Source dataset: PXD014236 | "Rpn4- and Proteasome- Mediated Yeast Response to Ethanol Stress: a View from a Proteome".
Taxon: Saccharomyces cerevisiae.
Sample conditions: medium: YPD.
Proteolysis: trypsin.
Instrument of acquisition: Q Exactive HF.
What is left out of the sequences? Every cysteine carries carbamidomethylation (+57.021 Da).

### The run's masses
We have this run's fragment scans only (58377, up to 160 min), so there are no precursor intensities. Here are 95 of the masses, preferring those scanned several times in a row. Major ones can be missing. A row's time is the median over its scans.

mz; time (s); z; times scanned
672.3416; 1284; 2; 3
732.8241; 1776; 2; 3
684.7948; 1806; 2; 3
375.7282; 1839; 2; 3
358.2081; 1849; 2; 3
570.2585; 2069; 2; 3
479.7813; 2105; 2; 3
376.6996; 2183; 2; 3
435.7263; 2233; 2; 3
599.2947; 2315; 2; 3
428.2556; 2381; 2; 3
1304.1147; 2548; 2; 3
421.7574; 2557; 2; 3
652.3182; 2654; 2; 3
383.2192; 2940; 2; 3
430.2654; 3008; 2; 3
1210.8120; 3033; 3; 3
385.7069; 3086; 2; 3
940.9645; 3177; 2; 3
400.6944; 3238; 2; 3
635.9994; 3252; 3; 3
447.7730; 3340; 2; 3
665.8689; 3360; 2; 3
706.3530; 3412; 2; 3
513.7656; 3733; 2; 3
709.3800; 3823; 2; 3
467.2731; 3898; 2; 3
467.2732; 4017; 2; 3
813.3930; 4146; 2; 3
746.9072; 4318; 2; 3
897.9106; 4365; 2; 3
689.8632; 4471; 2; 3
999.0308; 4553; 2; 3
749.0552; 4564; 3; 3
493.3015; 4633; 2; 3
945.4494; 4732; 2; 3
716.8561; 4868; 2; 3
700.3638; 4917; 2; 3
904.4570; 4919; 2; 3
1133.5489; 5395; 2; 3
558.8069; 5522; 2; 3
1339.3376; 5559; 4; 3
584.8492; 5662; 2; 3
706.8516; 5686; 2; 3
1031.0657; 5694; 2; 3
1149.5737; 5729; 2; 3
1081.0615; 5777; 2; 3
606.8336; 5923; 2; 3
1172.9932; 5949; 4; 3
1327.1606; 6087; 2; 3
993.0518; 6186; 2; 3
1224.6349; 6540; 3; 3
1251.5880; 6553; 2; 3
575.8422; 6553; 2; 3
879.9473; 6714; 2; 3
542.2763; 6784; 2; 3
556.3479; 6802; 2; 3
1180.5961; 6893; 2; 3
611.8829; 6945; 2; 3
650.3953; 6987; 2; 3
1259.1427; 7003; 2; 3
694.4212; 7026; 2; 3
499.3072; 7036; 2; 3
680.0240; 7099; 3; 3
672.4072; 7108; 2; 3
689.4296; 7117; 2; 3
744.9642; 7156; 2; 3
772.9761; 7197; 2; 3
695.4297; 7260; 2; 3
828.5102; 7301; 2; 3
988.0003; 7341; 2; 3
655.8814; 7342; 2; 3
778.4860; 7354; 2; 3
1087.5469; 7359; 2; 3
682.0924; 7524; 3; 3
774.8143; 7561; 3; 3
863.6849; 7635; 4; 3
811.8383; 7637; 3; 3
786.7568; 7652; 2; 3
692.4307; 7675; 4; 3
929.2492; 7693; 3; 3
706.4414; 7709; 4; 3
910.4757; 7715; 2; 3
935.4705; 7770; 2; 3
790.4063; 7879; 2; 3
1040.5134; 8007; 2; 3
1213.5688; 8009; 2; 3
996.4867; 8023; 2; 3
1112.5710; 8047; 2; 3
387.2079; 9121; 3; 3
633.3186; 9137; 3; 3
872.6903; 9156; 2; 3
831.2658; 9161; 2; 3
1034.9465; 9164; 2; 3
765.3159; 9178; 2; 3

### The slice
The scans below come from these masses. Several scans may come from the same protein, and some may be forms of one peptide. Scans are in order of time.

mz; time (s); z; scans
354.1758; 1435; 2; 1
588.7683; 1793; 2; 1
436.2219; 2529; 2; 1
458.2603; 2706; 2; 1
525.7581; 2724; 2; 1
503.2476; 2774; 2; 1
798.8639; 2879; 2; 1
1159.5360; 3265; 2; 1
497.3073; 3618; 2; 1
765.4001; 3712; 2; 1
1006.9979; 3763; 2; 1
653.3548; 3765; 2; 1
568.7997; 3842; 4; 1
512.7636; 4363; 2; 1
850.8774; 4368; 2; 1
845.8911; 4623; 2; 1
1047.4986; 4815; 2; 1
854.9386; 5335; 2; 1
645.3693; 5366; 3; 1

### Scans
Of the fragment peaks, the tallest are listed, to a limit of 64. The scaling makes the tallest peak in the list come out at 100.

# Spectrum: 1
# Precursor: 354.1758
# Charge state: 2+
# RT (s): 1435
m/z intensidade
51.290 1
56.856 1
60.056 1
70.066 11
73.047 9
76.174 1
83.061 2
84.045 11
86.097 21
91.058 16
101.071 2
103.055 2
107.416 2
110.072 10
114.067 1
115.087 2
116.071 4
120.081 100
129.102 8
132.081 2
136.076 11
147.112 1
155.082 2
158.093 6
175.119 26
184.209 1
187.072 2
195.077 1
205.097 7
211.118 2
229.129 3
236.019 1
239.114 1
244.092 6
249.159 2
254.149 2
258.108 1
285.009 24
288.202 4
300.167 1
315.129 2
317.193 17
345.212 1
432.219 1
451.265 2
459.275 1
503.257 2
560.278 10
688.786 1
Candidate sequences:
1. FGADAAR (0.99)
Ion assignments: 120.08 immonium F; 158.09 y1-NH3; 175.12 y1; 187.07 int AD; 205.10 b2; 229.13 y2-NH3; 244.09 int GAD; 258.11 int ADA; 300.17 y3-NH3; 315.13 int GADA; 317.19 y3; 432.22 y4; 503.26 y5; 560.28 y6

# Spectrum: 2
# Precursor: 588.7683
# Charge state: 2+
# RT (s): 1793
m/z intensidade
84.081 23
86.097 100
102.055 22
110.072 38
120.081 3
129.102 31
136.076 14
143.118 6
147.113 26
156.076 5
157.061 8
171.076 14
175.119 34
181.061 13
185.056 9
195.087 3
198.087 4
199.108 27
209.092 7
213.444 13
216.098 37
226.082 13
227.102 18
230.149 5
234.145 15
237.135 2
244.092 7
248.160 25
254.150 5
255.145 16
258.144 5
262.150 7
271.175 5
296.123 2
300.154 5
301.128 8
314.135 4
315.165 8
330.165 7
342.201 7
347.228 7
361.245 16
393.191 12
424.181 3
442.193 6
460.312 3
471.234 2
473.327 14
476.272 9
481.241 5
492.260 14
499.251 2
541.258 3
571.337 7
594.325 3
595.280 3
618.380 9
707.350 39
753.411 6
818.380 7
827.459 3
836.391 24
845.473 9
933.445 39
Candidate sequences:
1. NEPESQVMSR (0.99)
Ion assignments: 102.06 immonium E; 175.12 y1; 216.10 a2; 226.08 b2-H2O; 244.09 b2; 262.15 y2; 296.12 int PES-H2O; 314.14 int PES; 315.17 int SQV; 393.19 y3; 442.19 int PESQ; 492.26 y4; 541.26 int PESQV; 707.35 y6; 818.38 y7-H2O; 836.39 y7; 933.45 y8

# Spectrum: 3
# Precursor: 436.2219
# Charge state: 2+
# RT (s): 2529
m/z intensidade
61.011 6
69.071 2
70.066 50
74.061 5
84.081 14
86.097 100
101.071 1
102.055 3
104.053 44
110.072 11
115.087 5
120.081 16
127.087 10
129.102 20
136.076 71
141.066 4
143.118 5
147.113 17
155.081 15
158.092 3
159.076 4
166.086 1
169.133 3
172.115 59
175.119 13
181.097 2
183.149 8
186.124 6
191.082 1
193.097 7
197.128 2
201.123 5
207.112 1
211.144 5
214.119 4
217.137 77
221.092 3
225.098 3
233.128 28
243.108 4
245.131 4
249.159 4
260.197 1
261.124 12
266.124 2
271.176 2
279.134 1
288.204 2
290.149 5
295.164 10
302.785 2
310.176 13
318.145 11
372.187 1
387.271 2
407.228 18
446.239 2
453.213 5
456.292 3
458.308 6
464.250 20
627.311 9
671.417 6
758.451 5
Candidate sequences:
1. MIYGPYK (0.75)
Ion assignments: 70.07 immonium P; 84.08 immonium K-NH3; 86.10 immonium L/I; 104.05 immonium M; 127.09 int GP-CO; 129.10 y1-H2O; 136.08 immonium Y; 147.11 y1; 155.08 int GP; 193.10 int YG-CO; 217.14 a2; 221.09 int YG; 233.13 int PY-CO; 245.13 b2; 261.12 int PY; 310.18 y2; 318.15 int YGP; 407.23 y3; 446.24 y4-H2O; 464.25 y4; 627.31 y5

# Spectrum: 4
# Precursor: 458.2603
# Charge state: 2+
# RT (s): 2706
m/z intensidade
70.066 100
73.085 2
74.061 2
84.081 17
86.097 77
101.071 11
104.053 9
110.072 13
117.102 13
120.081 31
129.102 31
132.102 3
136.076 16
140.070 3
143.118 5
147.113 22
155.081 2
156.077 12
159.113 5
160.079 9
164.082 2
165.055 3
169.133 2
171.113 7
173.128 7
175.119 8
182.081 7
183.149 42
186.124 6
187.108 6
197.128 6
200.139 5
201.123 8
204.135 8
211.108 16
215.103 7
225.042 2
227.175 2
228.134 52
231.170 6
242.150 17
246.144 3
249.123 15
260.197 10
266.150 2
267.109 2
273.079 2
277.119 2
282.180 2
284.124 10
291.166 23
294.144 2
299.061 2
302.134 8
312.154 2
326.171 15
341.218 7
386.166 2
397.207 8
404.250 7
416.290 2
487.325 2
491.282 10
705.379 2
Candidate sequences:
1. PLDVSISGK (0.99)
Ion assignments: 70.07 immonium P; 84.08 immonium K-NH3; 86.10 immonium L/I; 129.10 y1-H2O; 147.11 y1; 173.13 int SI-CO; 183.15 a2; 186.12 y2-H2O; 187.11 y2-NH3; 201.12 int SI; 204.14 y2; 215.10 int DV; 246.14 y5²⁺; 284.12 int DVS-H2O; 291.17 y3; 302.13 int DVS; 326.17 b3; 404.25 y4; 491.28 y5; 705.38 y7

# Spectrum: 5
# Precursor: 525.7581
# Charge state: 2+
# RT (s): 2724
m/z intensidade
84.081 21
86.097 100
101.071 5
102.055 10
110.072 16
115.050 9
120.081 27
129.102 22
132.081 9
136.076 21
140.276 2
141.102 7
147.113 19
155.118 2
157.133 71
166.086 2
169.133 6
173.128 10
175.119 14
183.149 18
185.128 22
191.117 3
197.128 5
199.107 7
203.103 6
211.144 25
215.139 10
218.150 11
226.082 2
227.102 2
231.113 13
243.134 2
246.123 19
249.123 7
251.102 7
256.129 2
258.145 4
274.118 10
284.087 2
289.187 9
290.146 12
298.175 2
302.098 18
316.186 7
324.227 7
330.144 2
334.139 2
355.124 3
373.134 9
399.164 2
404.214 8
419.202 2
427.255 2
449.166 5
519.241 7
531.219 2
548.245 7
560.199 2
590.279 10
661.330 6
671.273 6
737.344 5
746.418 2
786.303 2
Candidate sequences:
1. ALEFADDAAK (0.99)
Ion assignments: 84.08 immonium K-NH3; 86.10 immonium L/I; 102.06 immonium E; 120.08 immonium F; 129.10 y1-H2O; 147.11 y1; 157.13 a2; 185.13 b2; 215.14 int LE-CO; 218.15 y2; 243.13 int LE; 289.19 y3; 302.10 int ADD; 334.14 int FAD; 373.13 int ADDA; 404.21 y4; 449.17 int FADD; 519.24 y5; 590.28 y6; 737.34 y7

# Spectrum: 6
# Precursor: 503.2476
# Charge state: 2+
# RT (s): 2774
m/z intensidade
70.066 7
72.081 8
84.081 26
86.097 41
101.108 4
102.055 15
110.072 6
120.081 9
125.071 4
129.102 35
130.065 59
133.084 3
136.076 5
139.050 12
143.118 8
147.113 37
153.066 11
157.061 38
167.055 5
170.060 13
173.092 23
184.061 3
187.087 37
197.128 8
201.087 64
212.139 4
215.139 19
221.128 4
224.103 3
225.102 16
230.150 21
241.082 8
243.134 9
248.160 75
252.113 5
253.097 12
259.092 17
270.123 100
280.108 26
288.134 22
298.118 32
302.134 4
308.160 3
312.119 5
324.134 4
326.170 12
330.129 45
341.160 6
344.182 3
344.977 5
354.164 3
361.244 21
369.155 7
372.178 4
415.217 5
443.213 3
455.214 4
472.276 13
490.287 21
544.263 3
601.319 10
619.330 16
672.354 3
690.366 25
Candidate sequences:
1. EWAEEITK (0.99)
Ion assignments: 84.08 immonium K-NH3; 86.10 immonium L/I; 101.11 immonium K; 102.06 a1; 129.10 y1-H2O; 147.11 y1; 230.15 y2-H2O; 248.16 y2; 288.13 a2; 298.12 b2-H2O; 312.12 int AEE-H2O; 326.17 int EIT-H2O; 330.13 int AEE; 344.18 int EIT; 354.16 int EEI-H2O; 361.24 y3; 369.16 b3-H2O; 372.18 int EEI; 443.21 int AEEI; 472.28 y4-H2O; 490.29 y4; 601.32 y5-H2O; 619.33 y5; 672.35 y6-H2O; 690.37 y6

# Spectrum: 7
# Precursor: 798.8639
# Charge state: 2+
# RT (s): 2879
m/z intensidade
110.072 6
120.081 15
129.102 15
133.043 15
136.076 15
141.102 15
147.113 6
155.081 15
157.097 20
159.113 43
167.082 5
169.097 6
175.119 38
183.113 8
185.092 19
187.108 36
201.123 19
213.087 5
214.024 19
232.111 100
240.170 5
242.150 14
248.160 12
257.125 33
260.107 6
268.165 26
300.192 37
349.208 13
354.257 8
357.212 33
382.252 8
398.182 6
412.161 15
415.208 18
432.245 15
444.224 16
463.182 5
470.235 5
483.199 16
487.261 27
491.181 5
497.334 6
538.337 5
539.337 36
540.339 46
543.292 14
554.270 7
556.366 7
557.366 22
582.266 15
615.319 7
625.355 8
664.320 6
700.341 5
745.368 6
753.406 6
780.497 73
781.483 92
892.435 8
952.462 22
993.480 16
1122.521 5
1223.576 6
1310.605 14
Candidate sequences:
1. CVPSNSPDDYITTK (0.80)
Ion assignments: 129.10 y1-H2O; 133.04 a1; 136.08 immonium Y; 147.11 y1; 232.11 a2; 248.16 y2; 260.11 b2; 349.21 y3; 625.36 y5; 952.46 y8

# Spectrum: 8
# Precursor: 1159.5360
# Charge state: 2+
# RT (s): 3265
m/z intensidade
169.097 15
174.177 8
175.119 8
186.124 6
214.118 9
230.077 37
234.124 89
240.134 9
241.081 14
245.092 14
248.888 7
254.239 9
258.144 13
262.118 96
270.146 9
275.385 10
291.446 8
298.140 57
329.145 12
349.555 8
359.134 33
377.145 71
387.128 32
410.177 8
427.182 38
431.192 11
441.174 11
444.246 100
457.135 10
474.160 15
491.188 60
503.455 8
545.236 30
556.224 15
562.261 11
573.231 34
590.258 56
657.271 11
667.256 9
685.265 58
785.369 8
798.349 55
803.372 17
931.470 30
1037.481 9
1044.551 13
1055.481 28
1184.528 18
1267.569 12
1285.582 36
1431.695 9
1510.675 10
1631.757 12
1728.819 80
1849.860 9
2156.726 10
Candidate sequences:
1. NFDNVPAEEEEIKEETPAEK (0.99)
Ion assignments: 169.10 int PA; 186.12 int NV-CO; 214.12 int NV; 230.08 int DN; 234.12 a2; 245.09 b2-NH3; 258.14 y2-H2O; 262.12 b2; 270.15 int TPA; 298.14 int PAE; 329.15 int DNV; 359.13 b3-H2O; 377.15 b3; 427.18 int PAEE; 444.25 y4; 474.16 b4-NH3; 491.19 b4; 556.22 int PAEEE; 562.26 a5; 573.23 b5-NH3; 590.26 b5; 685.27 int PAEEEE; 785.37 y7-H2O; 803.37 y7; 931.47 y8; 1044.55 y9; 1431.70 y12; 1631.76 y14; 1728.82 y15

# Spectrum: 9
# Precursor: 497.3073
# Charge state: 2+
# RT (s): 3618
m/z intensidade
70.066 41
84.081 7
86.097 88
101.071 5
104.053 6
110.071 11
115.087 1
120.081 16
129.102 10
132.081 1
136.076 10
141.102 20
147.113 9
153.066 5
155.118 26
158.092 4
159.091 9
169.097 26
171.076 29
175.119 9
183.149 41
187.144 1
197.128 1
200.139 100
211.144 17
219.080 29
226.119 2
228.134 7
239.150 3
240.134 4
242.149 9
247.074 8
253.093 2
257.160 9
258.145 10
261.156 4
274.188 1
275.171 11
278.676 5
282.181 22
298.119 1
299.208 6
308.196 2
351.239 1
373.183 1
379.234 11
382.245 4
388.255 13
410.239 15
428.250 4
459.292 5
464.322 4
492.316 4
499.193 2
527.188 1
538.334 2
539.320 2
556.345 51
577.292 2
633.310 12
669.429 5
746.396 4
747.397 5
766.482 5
Candidate sequences:
1. NIPLPALQK (0.99)
Ion assignments: 70.07 immonium P; 84.08 immonium K-NH3; 86.10 immonium L/I; 101.07 immonium Q; 129.10 y1-H2O; 141.10 int PA-CO; 147.11 y1; 169.10 int PA; 183.15 int IP-CO; 200.14 a2; 211.14 int IP; 228.13 b2; 242.15 int LQ; 257.16 y2-H2O; 258.15 y2-NH3; 275.17 y2; 278.68 y5²⁺; 282.18 int LPA; 308.20 int PLP; 379.23 int PLPA; 388.26 y3; 410.24 int PALQ; 459.29 y4; 492.32 int PLPAL; 539.32 y5-NH3; 556.35 y5; 669.43 y6; 766.48 y7

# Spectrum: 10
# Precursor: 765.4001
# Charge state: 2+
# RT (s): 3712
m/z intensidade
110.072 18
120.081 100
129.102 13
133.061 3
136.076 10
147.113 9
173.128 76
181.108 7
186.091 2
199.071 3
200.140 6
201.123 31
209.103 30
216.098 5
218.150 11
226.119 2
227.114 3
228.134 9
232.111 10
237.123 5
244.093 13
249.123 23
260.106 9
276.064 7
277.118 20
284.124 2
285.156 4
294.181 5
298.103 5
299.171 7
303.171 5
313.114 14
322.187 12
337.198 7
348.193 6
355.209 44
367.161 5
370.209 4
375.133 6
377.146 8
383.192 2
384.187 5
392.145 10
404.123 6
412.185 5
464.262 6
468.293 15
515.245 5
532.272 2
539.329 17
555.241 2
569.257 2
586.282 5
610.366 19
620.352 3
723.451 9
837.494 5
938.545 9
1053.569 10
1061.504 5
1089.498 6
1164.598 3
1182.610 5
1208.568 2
Candidate sequences:
1. SLFEDTNLAAIHAK (0.99)
Ion assignments: 110.07 immonium H; 120.08 immonium F; 129.10 y1-H2O; 147.11 y1; 173.13 a2; 181.11 int HA-CO; 200.14 y2-H2O; 201.12 b2; 209.10 int HA; 216.10 int TN; 218.15 y2; 228.13 int NL; 249.12 int FE-CO; 277.12 int FE; 299.17 int NLA; 322.19 int AIH; 337.20 y3-H2O; 348.19 b3; 355.21 y3; 370.21 int NLAA; 392.15 int FED; 468.29 y4; 539.33 y5; 610.37 y6; 723.45 y7; 837.49 y8; 938.55 y9; 1053.57 y10; 1164.60 y11-H2O; 1182.61 y11

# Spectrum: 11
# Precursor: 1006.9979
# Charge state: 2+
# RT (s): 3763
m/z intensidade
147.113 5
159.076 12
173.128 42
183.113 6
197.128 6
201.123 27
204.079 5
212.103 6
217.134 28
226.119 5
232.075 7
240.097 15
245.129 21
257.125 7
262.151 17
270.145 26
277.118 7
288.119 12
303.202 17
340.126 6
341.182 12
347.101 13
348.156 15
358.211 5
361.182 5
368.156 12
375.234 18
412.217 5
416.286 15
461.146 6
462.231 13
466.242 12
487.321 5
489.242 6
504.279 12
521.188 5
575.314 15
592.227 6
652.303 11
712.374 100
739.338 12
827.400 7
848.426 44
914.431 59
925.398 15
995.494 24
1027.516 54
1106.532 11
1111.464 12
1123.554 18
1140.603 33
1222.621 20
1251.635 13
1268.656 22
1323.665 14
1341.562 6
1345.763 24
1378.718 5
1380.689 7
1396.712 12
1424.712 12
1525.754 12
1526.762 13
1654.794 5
Candidate sequences:
1. SLSAEEQQLLSDHAELSR (0.99)
Ion assignments: 159.08 int SA; 173.13 a2; 183.11 b2-H2O; 201.12 b2; 257.13 int QQ; 262.15 y2; 270.15 b3-H2O; 288.12 int SAE; 340.13 int SDH; 341.18 b4-H2O; 358.21 y3-NH3; 375.23 y3; 504.28 y4; 575.31 y5; 712.37 y6; 827.40 y7; 914.43 y8; 1027.52 y9; 1140.60 y10; 1251.64 y11-NH3; 1268.66 y11; 1378.72 y12-H2O; 1396.71 y12; 1525.75 y13; 1526.76 y13 M+1; 1654.79 y14

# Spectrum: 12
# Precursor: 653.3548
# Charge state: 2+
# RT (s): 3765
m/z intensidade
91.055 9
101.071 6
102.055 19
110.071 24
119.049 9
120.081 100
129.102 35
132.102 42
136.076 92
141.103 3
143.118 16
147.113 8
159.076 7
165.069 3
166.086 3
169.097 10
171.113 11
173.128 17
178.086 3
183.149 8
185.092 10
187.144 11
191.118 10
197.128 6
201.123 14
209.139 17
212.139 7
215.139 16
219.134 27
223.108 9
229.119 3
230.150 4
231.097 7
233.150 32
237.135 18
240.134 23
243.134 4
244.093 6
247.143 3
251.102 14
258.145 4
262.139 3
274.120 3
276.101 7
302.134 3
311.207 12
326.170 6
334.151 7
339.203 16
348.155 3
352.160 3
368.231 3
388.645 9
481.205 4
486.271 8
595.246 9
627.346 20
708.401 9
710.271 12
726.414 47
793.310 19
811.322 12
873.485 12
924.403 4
Candidate sequences:
1. TGTKPAAVFAETL (0.99)
Ion assignments: 102.06 immonium E; 120.08 immonium F; 132.10 y1; 159.08 b2; 215.14 y2-H2O; 233.15 y2; 240.13 int PAA; 302.13 int AET; 339.20 int PAAV; 348.16 int FAE; 368.23 int KPAA; 486.27 int PAAVF; 627.35 b7; 708.40 b8-H2O; 726.41 b8; 873.49 b9

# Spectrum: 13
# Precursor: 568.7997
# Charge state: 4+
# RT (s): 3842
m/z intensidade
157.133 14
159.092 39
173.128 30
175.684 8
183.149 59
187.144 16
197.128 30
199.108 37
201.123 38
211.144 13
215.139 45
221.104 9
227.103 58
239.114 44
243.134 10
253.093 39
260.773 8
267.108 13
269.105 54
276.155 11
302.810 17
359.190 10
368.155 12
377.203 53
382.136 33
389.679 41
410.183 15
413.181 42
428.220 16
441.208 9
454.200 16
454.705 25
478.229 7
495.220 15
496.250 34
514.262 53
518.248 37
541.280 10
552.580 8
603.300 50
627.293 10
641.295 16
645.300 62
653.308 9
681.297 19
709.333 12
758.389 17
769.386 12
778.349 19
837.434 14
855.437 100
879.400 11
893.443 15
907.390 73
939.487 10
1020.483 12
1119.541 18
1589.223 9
Candidate sequences:
1. GIKPEWIDHEIVPIMHTEK (0.90)
Ion assignments: 159.09 immonium W; 276.16 y2; 359.19 y3-H2O; 368.16 int HTE; 377.20 y3; 382.14 int DHE; 413.18 int PEW; 428.22 y7²⁺; 495.22 int IDHE; 496.25 y4-H2O; 514.26 y4; 541.28 int KPEW; 603.30 b10²⁺; 627.29 y5-H2O; 641.30 int PEWID; 645.30 y5; 709.33 int PIMHTE; 758.39 y6; 778.35 int PEWIDH; 837.43 y7-H2O; 855.44 y7; 939.49 b8

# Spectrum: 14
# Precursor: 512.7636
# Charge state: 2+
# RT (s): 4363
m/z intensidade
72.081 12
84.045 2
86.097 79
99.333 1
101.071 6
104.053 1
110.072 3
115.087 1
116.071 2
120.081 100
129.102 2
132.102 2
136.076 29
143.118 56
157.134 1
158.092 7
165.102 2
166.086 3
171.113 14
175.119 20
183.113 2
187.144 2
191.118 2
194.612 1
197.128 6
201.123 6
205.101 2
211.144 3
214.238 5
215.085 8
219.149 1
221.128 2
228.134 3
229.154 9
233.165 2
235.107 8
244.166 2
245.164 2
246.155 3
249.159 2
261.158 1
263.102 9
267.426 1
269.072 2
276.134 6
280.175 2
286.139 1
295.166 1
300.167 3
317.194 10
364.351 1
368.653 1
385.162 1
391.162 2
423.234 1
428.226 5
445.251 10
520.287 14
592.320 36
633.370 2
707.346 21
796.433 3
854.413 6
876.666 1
Candidate sequences:
1. GLFDFQAAR (0.99)
Ion assignments: 84.05 immonium Q-NH3; 86.10 immonium L/I; 101.07 immonium Q; 120.08 immonium F; 143.12 a2; 158.09 y1-NH3; 171.11 b2; 175.12 y1; 233.17 int LF-CO; 235.11 int FD-CO; 246.16 y2; 261.16 int LF; 263.10 int FD; 276.13 int FQ; 300.17 b3-H2O; 317.19 y3; 391.16 int DFQ; 428.23 y4-NH3; 445.25 y4; 592.32 y5; 707.35 y6; 854.41 y7

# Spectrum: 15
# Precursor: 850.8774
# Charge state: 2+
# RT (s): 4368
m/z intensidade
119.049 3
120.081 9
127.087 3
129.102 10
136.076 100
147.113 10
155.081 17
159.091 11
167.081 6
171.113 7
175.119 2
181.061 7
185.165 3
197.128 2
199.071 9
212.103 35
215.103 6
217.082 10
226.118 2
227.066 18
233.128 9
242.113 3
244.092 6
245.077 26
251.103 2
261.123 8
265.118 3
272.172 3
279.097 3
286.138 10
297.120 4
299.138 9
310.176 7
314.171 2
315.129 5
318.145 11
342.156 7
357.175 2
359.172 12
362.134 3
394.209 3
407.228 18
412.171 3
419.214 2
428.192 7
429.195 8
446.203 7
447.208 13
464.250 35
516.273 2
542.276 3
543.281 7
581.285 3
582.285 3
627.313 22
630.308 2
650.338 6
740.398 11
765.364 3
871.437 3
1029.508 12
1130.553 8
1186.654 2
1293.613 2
Candidate sequences:
1. EDYYTGTMIYGPYK (0.99)
Ion assignments: 127.09 int GP-CO; 129.10 y1-H2O; 136.08 immonium Y; 147.11 y1; 155.08 int GP; 217.08 a2; 227.07 b2-H2O; 233.13 int PY-CO; 245.08 b2; 251.10 int DY-CO; 261.12 int PY; 265.12 int YT; 279.10 int DY; 310.18 y2; 318.15 int YGP; 407.23 y3; 464.25 y4; 627.31 y5; 740.40 y6; 871.44 y7; 1029.51 y9; 1130.55 y10; 1293.61 y11

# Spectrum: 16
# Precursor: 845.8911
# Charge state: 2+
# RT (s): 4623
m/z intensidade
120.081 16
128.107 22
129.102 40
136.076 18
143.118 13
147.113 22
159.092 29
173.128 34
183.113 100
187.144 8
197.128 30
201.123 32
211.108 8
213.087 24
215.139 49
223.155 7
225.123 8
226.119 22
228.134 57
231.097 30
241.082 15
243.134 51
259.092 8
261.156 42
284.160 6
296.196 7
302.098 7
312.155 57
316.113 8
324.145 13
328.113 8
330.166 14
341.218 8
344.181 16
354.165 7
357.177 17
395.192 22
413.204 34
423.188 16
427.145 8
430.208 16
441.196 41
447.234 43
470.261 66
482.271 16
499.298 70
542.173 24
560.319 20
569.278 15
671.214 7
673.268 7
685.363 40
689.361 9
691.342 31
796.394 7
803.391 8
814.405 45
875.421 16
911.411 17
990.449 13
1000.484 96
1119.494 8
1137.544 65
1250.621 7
Candidate sequences:
1. VTELEEDADELWNK (0.99)
Ion assignments: 129.10 y1-H2O; 147.11 y1; 159.09 immonium W; 173.13 a2; 183.11 b2-H2O; 201.12 b2; 261.16 y2; 302.10 int DAD; 312.16 b3-H2O; 316.11 int EDA; 330.17 b3; 344.18 int TEL; 430.21 y3-NH3; 447.23 y3; 560.32 y4; 689.36 y5; 875.42 y7; 990.45 y8; 1119.49 y9

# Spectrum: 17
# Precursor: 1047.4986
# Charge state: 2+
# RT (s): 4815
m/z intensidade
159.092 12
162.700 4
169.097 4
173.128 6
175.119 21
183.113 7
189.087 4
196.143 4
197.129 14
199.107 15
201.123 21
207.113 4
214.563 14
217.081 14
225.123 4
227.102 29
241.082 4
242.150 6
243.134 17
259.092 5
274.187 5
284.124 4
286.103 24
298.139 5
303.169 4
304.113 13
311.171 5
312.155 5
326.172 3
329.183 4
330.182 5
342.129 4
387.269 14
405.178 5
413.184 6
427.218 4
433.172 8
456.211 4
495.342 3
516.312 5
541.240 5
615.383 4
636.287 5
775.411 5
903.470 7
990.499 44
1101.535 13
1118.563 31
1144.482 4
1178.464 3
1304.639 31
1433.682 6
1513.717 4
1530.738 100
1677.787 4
Candidate sequences:
1. ISESFPEWQSQCVEIVR (0.99)
Ion assignments: 159.09 immonium W; 173.13 a2; 175.12 y1; 183.11 b2-H2O; 189.09 int SE-CO; 199.11 int PE-CO; 201.12 b2; 217.08 int SE; 225.12 int EI-H2O; 227.10 int PE; 243.13 int EI; 274.19 y2; 286.10 int SES-H2O; 304.11 int SES; 312.16 b3-H2O; 387.27 y3; 413.18 int PEW; 516.31 y4; 541.24 int PEWQ; 615.38 y5; 775.41 y6; 903.47 y7; 990.50 y8; 1101.54 y9-NH3; 1118.56 y9; 1304.64 y10; 1433.68 y11; 1513.72 y12-NH3; 1530.74 y12; 1677.79 y13

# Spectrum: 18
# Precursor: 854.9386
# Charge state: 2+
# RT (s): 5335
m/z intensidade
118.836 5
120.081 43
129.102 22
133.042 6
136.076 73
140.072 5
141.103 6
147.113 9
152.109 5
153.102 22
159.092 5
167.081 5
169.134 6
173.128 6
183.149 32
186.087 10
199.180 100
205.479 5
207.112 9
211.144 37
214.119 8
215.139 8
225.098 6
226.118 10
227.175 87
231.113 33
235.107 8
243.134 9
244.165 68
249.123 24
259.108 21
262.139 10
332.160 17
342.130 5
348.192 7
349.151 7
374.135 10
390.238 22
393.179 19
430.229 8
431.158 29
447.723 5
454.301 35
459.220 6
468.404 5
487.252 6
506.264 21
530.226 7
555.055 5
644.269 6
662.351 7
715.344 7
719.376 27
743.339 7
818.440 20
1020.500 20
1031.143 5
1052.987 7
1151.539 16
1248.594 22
Candidate sequences:
1. LIYAPMSDVGGVLMDK (0.99)
Ion assignments: 129.10 y1-H2O; 136.08 immonium Y; 147.11 y1; 199.18 a2; 207.11 int YA-CO; 214.12 int VGG; 227.18 b2; 235.11 int YA; 262.14 y2; 332.16 int YAP; 348.19 int IYA; 390.24 b3; 393.18 y3; 431.16 int PMSD; 506.26 y4; 530.23 int PMSDV; 662.35 y6; 719.38 y7; 818.44 y8; 1020.50 y10; 1151.54 y11; 1248.59 y12

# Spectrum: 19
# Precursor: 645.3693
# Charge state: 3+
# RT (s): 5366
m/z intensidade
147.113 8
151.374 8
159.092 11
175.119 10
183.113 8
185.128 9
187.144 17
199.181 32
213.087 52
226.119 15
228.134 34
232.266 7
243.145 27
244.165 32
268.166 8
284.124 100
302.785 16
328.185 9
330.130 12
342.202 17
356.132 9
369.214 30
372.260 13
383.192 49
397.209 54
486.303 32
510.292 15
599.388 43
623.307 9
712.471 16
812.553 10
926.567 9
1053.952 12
Candidate sequences:
1. GVPDAIINLDDVLINKPK (0.90)
Ion assignments: 147.11 y1; 244.17 y2; 284.12 int PDA; 328.19 int DVL; 330.13 int DDV; 372.26 y3; 383.19 int VPDA; 397.21 int PDAI; 486.30 y4; 510.29 int PDAII; 599.39 y5; 712.47 y6; 926.57 y8

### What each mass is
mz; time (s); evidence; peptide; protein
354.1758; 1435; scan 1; FGADAAR; CDC60
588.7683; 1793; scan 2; NEPESQVMSR; CDC60
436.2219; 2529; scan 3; MIYGPYK (uncertain); CDC60, if the peptide is right
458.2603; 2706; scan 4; PLDVSISGK; CDC60
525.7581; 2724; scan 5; ALEFADDAAK; CDC60
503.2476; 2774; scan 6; EWAEEITK; CDC60
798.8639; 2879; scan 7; CVPSNSPDDYITTK (uncertain); CDC60, if the peptide is right
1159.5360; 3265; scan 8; NFDNVPAEEEEIKEETPAEK; CDC60
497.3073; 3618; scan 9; NIPLPALQK; CDC60
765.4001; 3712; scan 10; SLFEDTNLAAIHAK; HHT1
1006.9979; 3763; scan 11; SLSAEEQQLLSDHAELSR; MAM3
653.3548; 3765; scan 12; TGTKPAAVFAETL; RPL4B
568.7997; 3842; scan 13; GIKPEWIDHEIVPIMHTEK; CDC60
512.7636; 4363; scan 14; GLFDFQAAR; CDC60
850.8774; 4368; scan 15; EDYYTGTMIYGPYK; CDC60
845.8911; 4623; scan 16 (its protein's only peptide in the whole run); VTELEEDADELWNK; NSA1 (rests on one peptide)
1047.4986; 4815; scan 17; ISESFPEWQSQCVEIVR; CDC60
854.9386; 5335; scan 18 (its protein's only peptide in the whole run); LIYAPMSDVGGVLMDK; BMS1 (rests on one peptide)
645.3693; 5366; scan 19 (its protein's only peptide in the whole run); GVPDAIINLDDVLINKPK; HLR1 (rests on one peptide)

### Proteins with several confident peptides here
- Scans 1, 2, 4, 5, 6, 8, 9, 13, 14, 15 and 17: 11 peptides of Leucine--tRNA ligase, cytoplasmic (CDC60, P26637). These scans cover residues 127-146, 285-294, 434-452, 486-499, 524-533, 664-672, 682-690, 747-753, 785-792, 836-844 and 952-968 of its 1090 residues. Scans 3 and 7 may belong here too.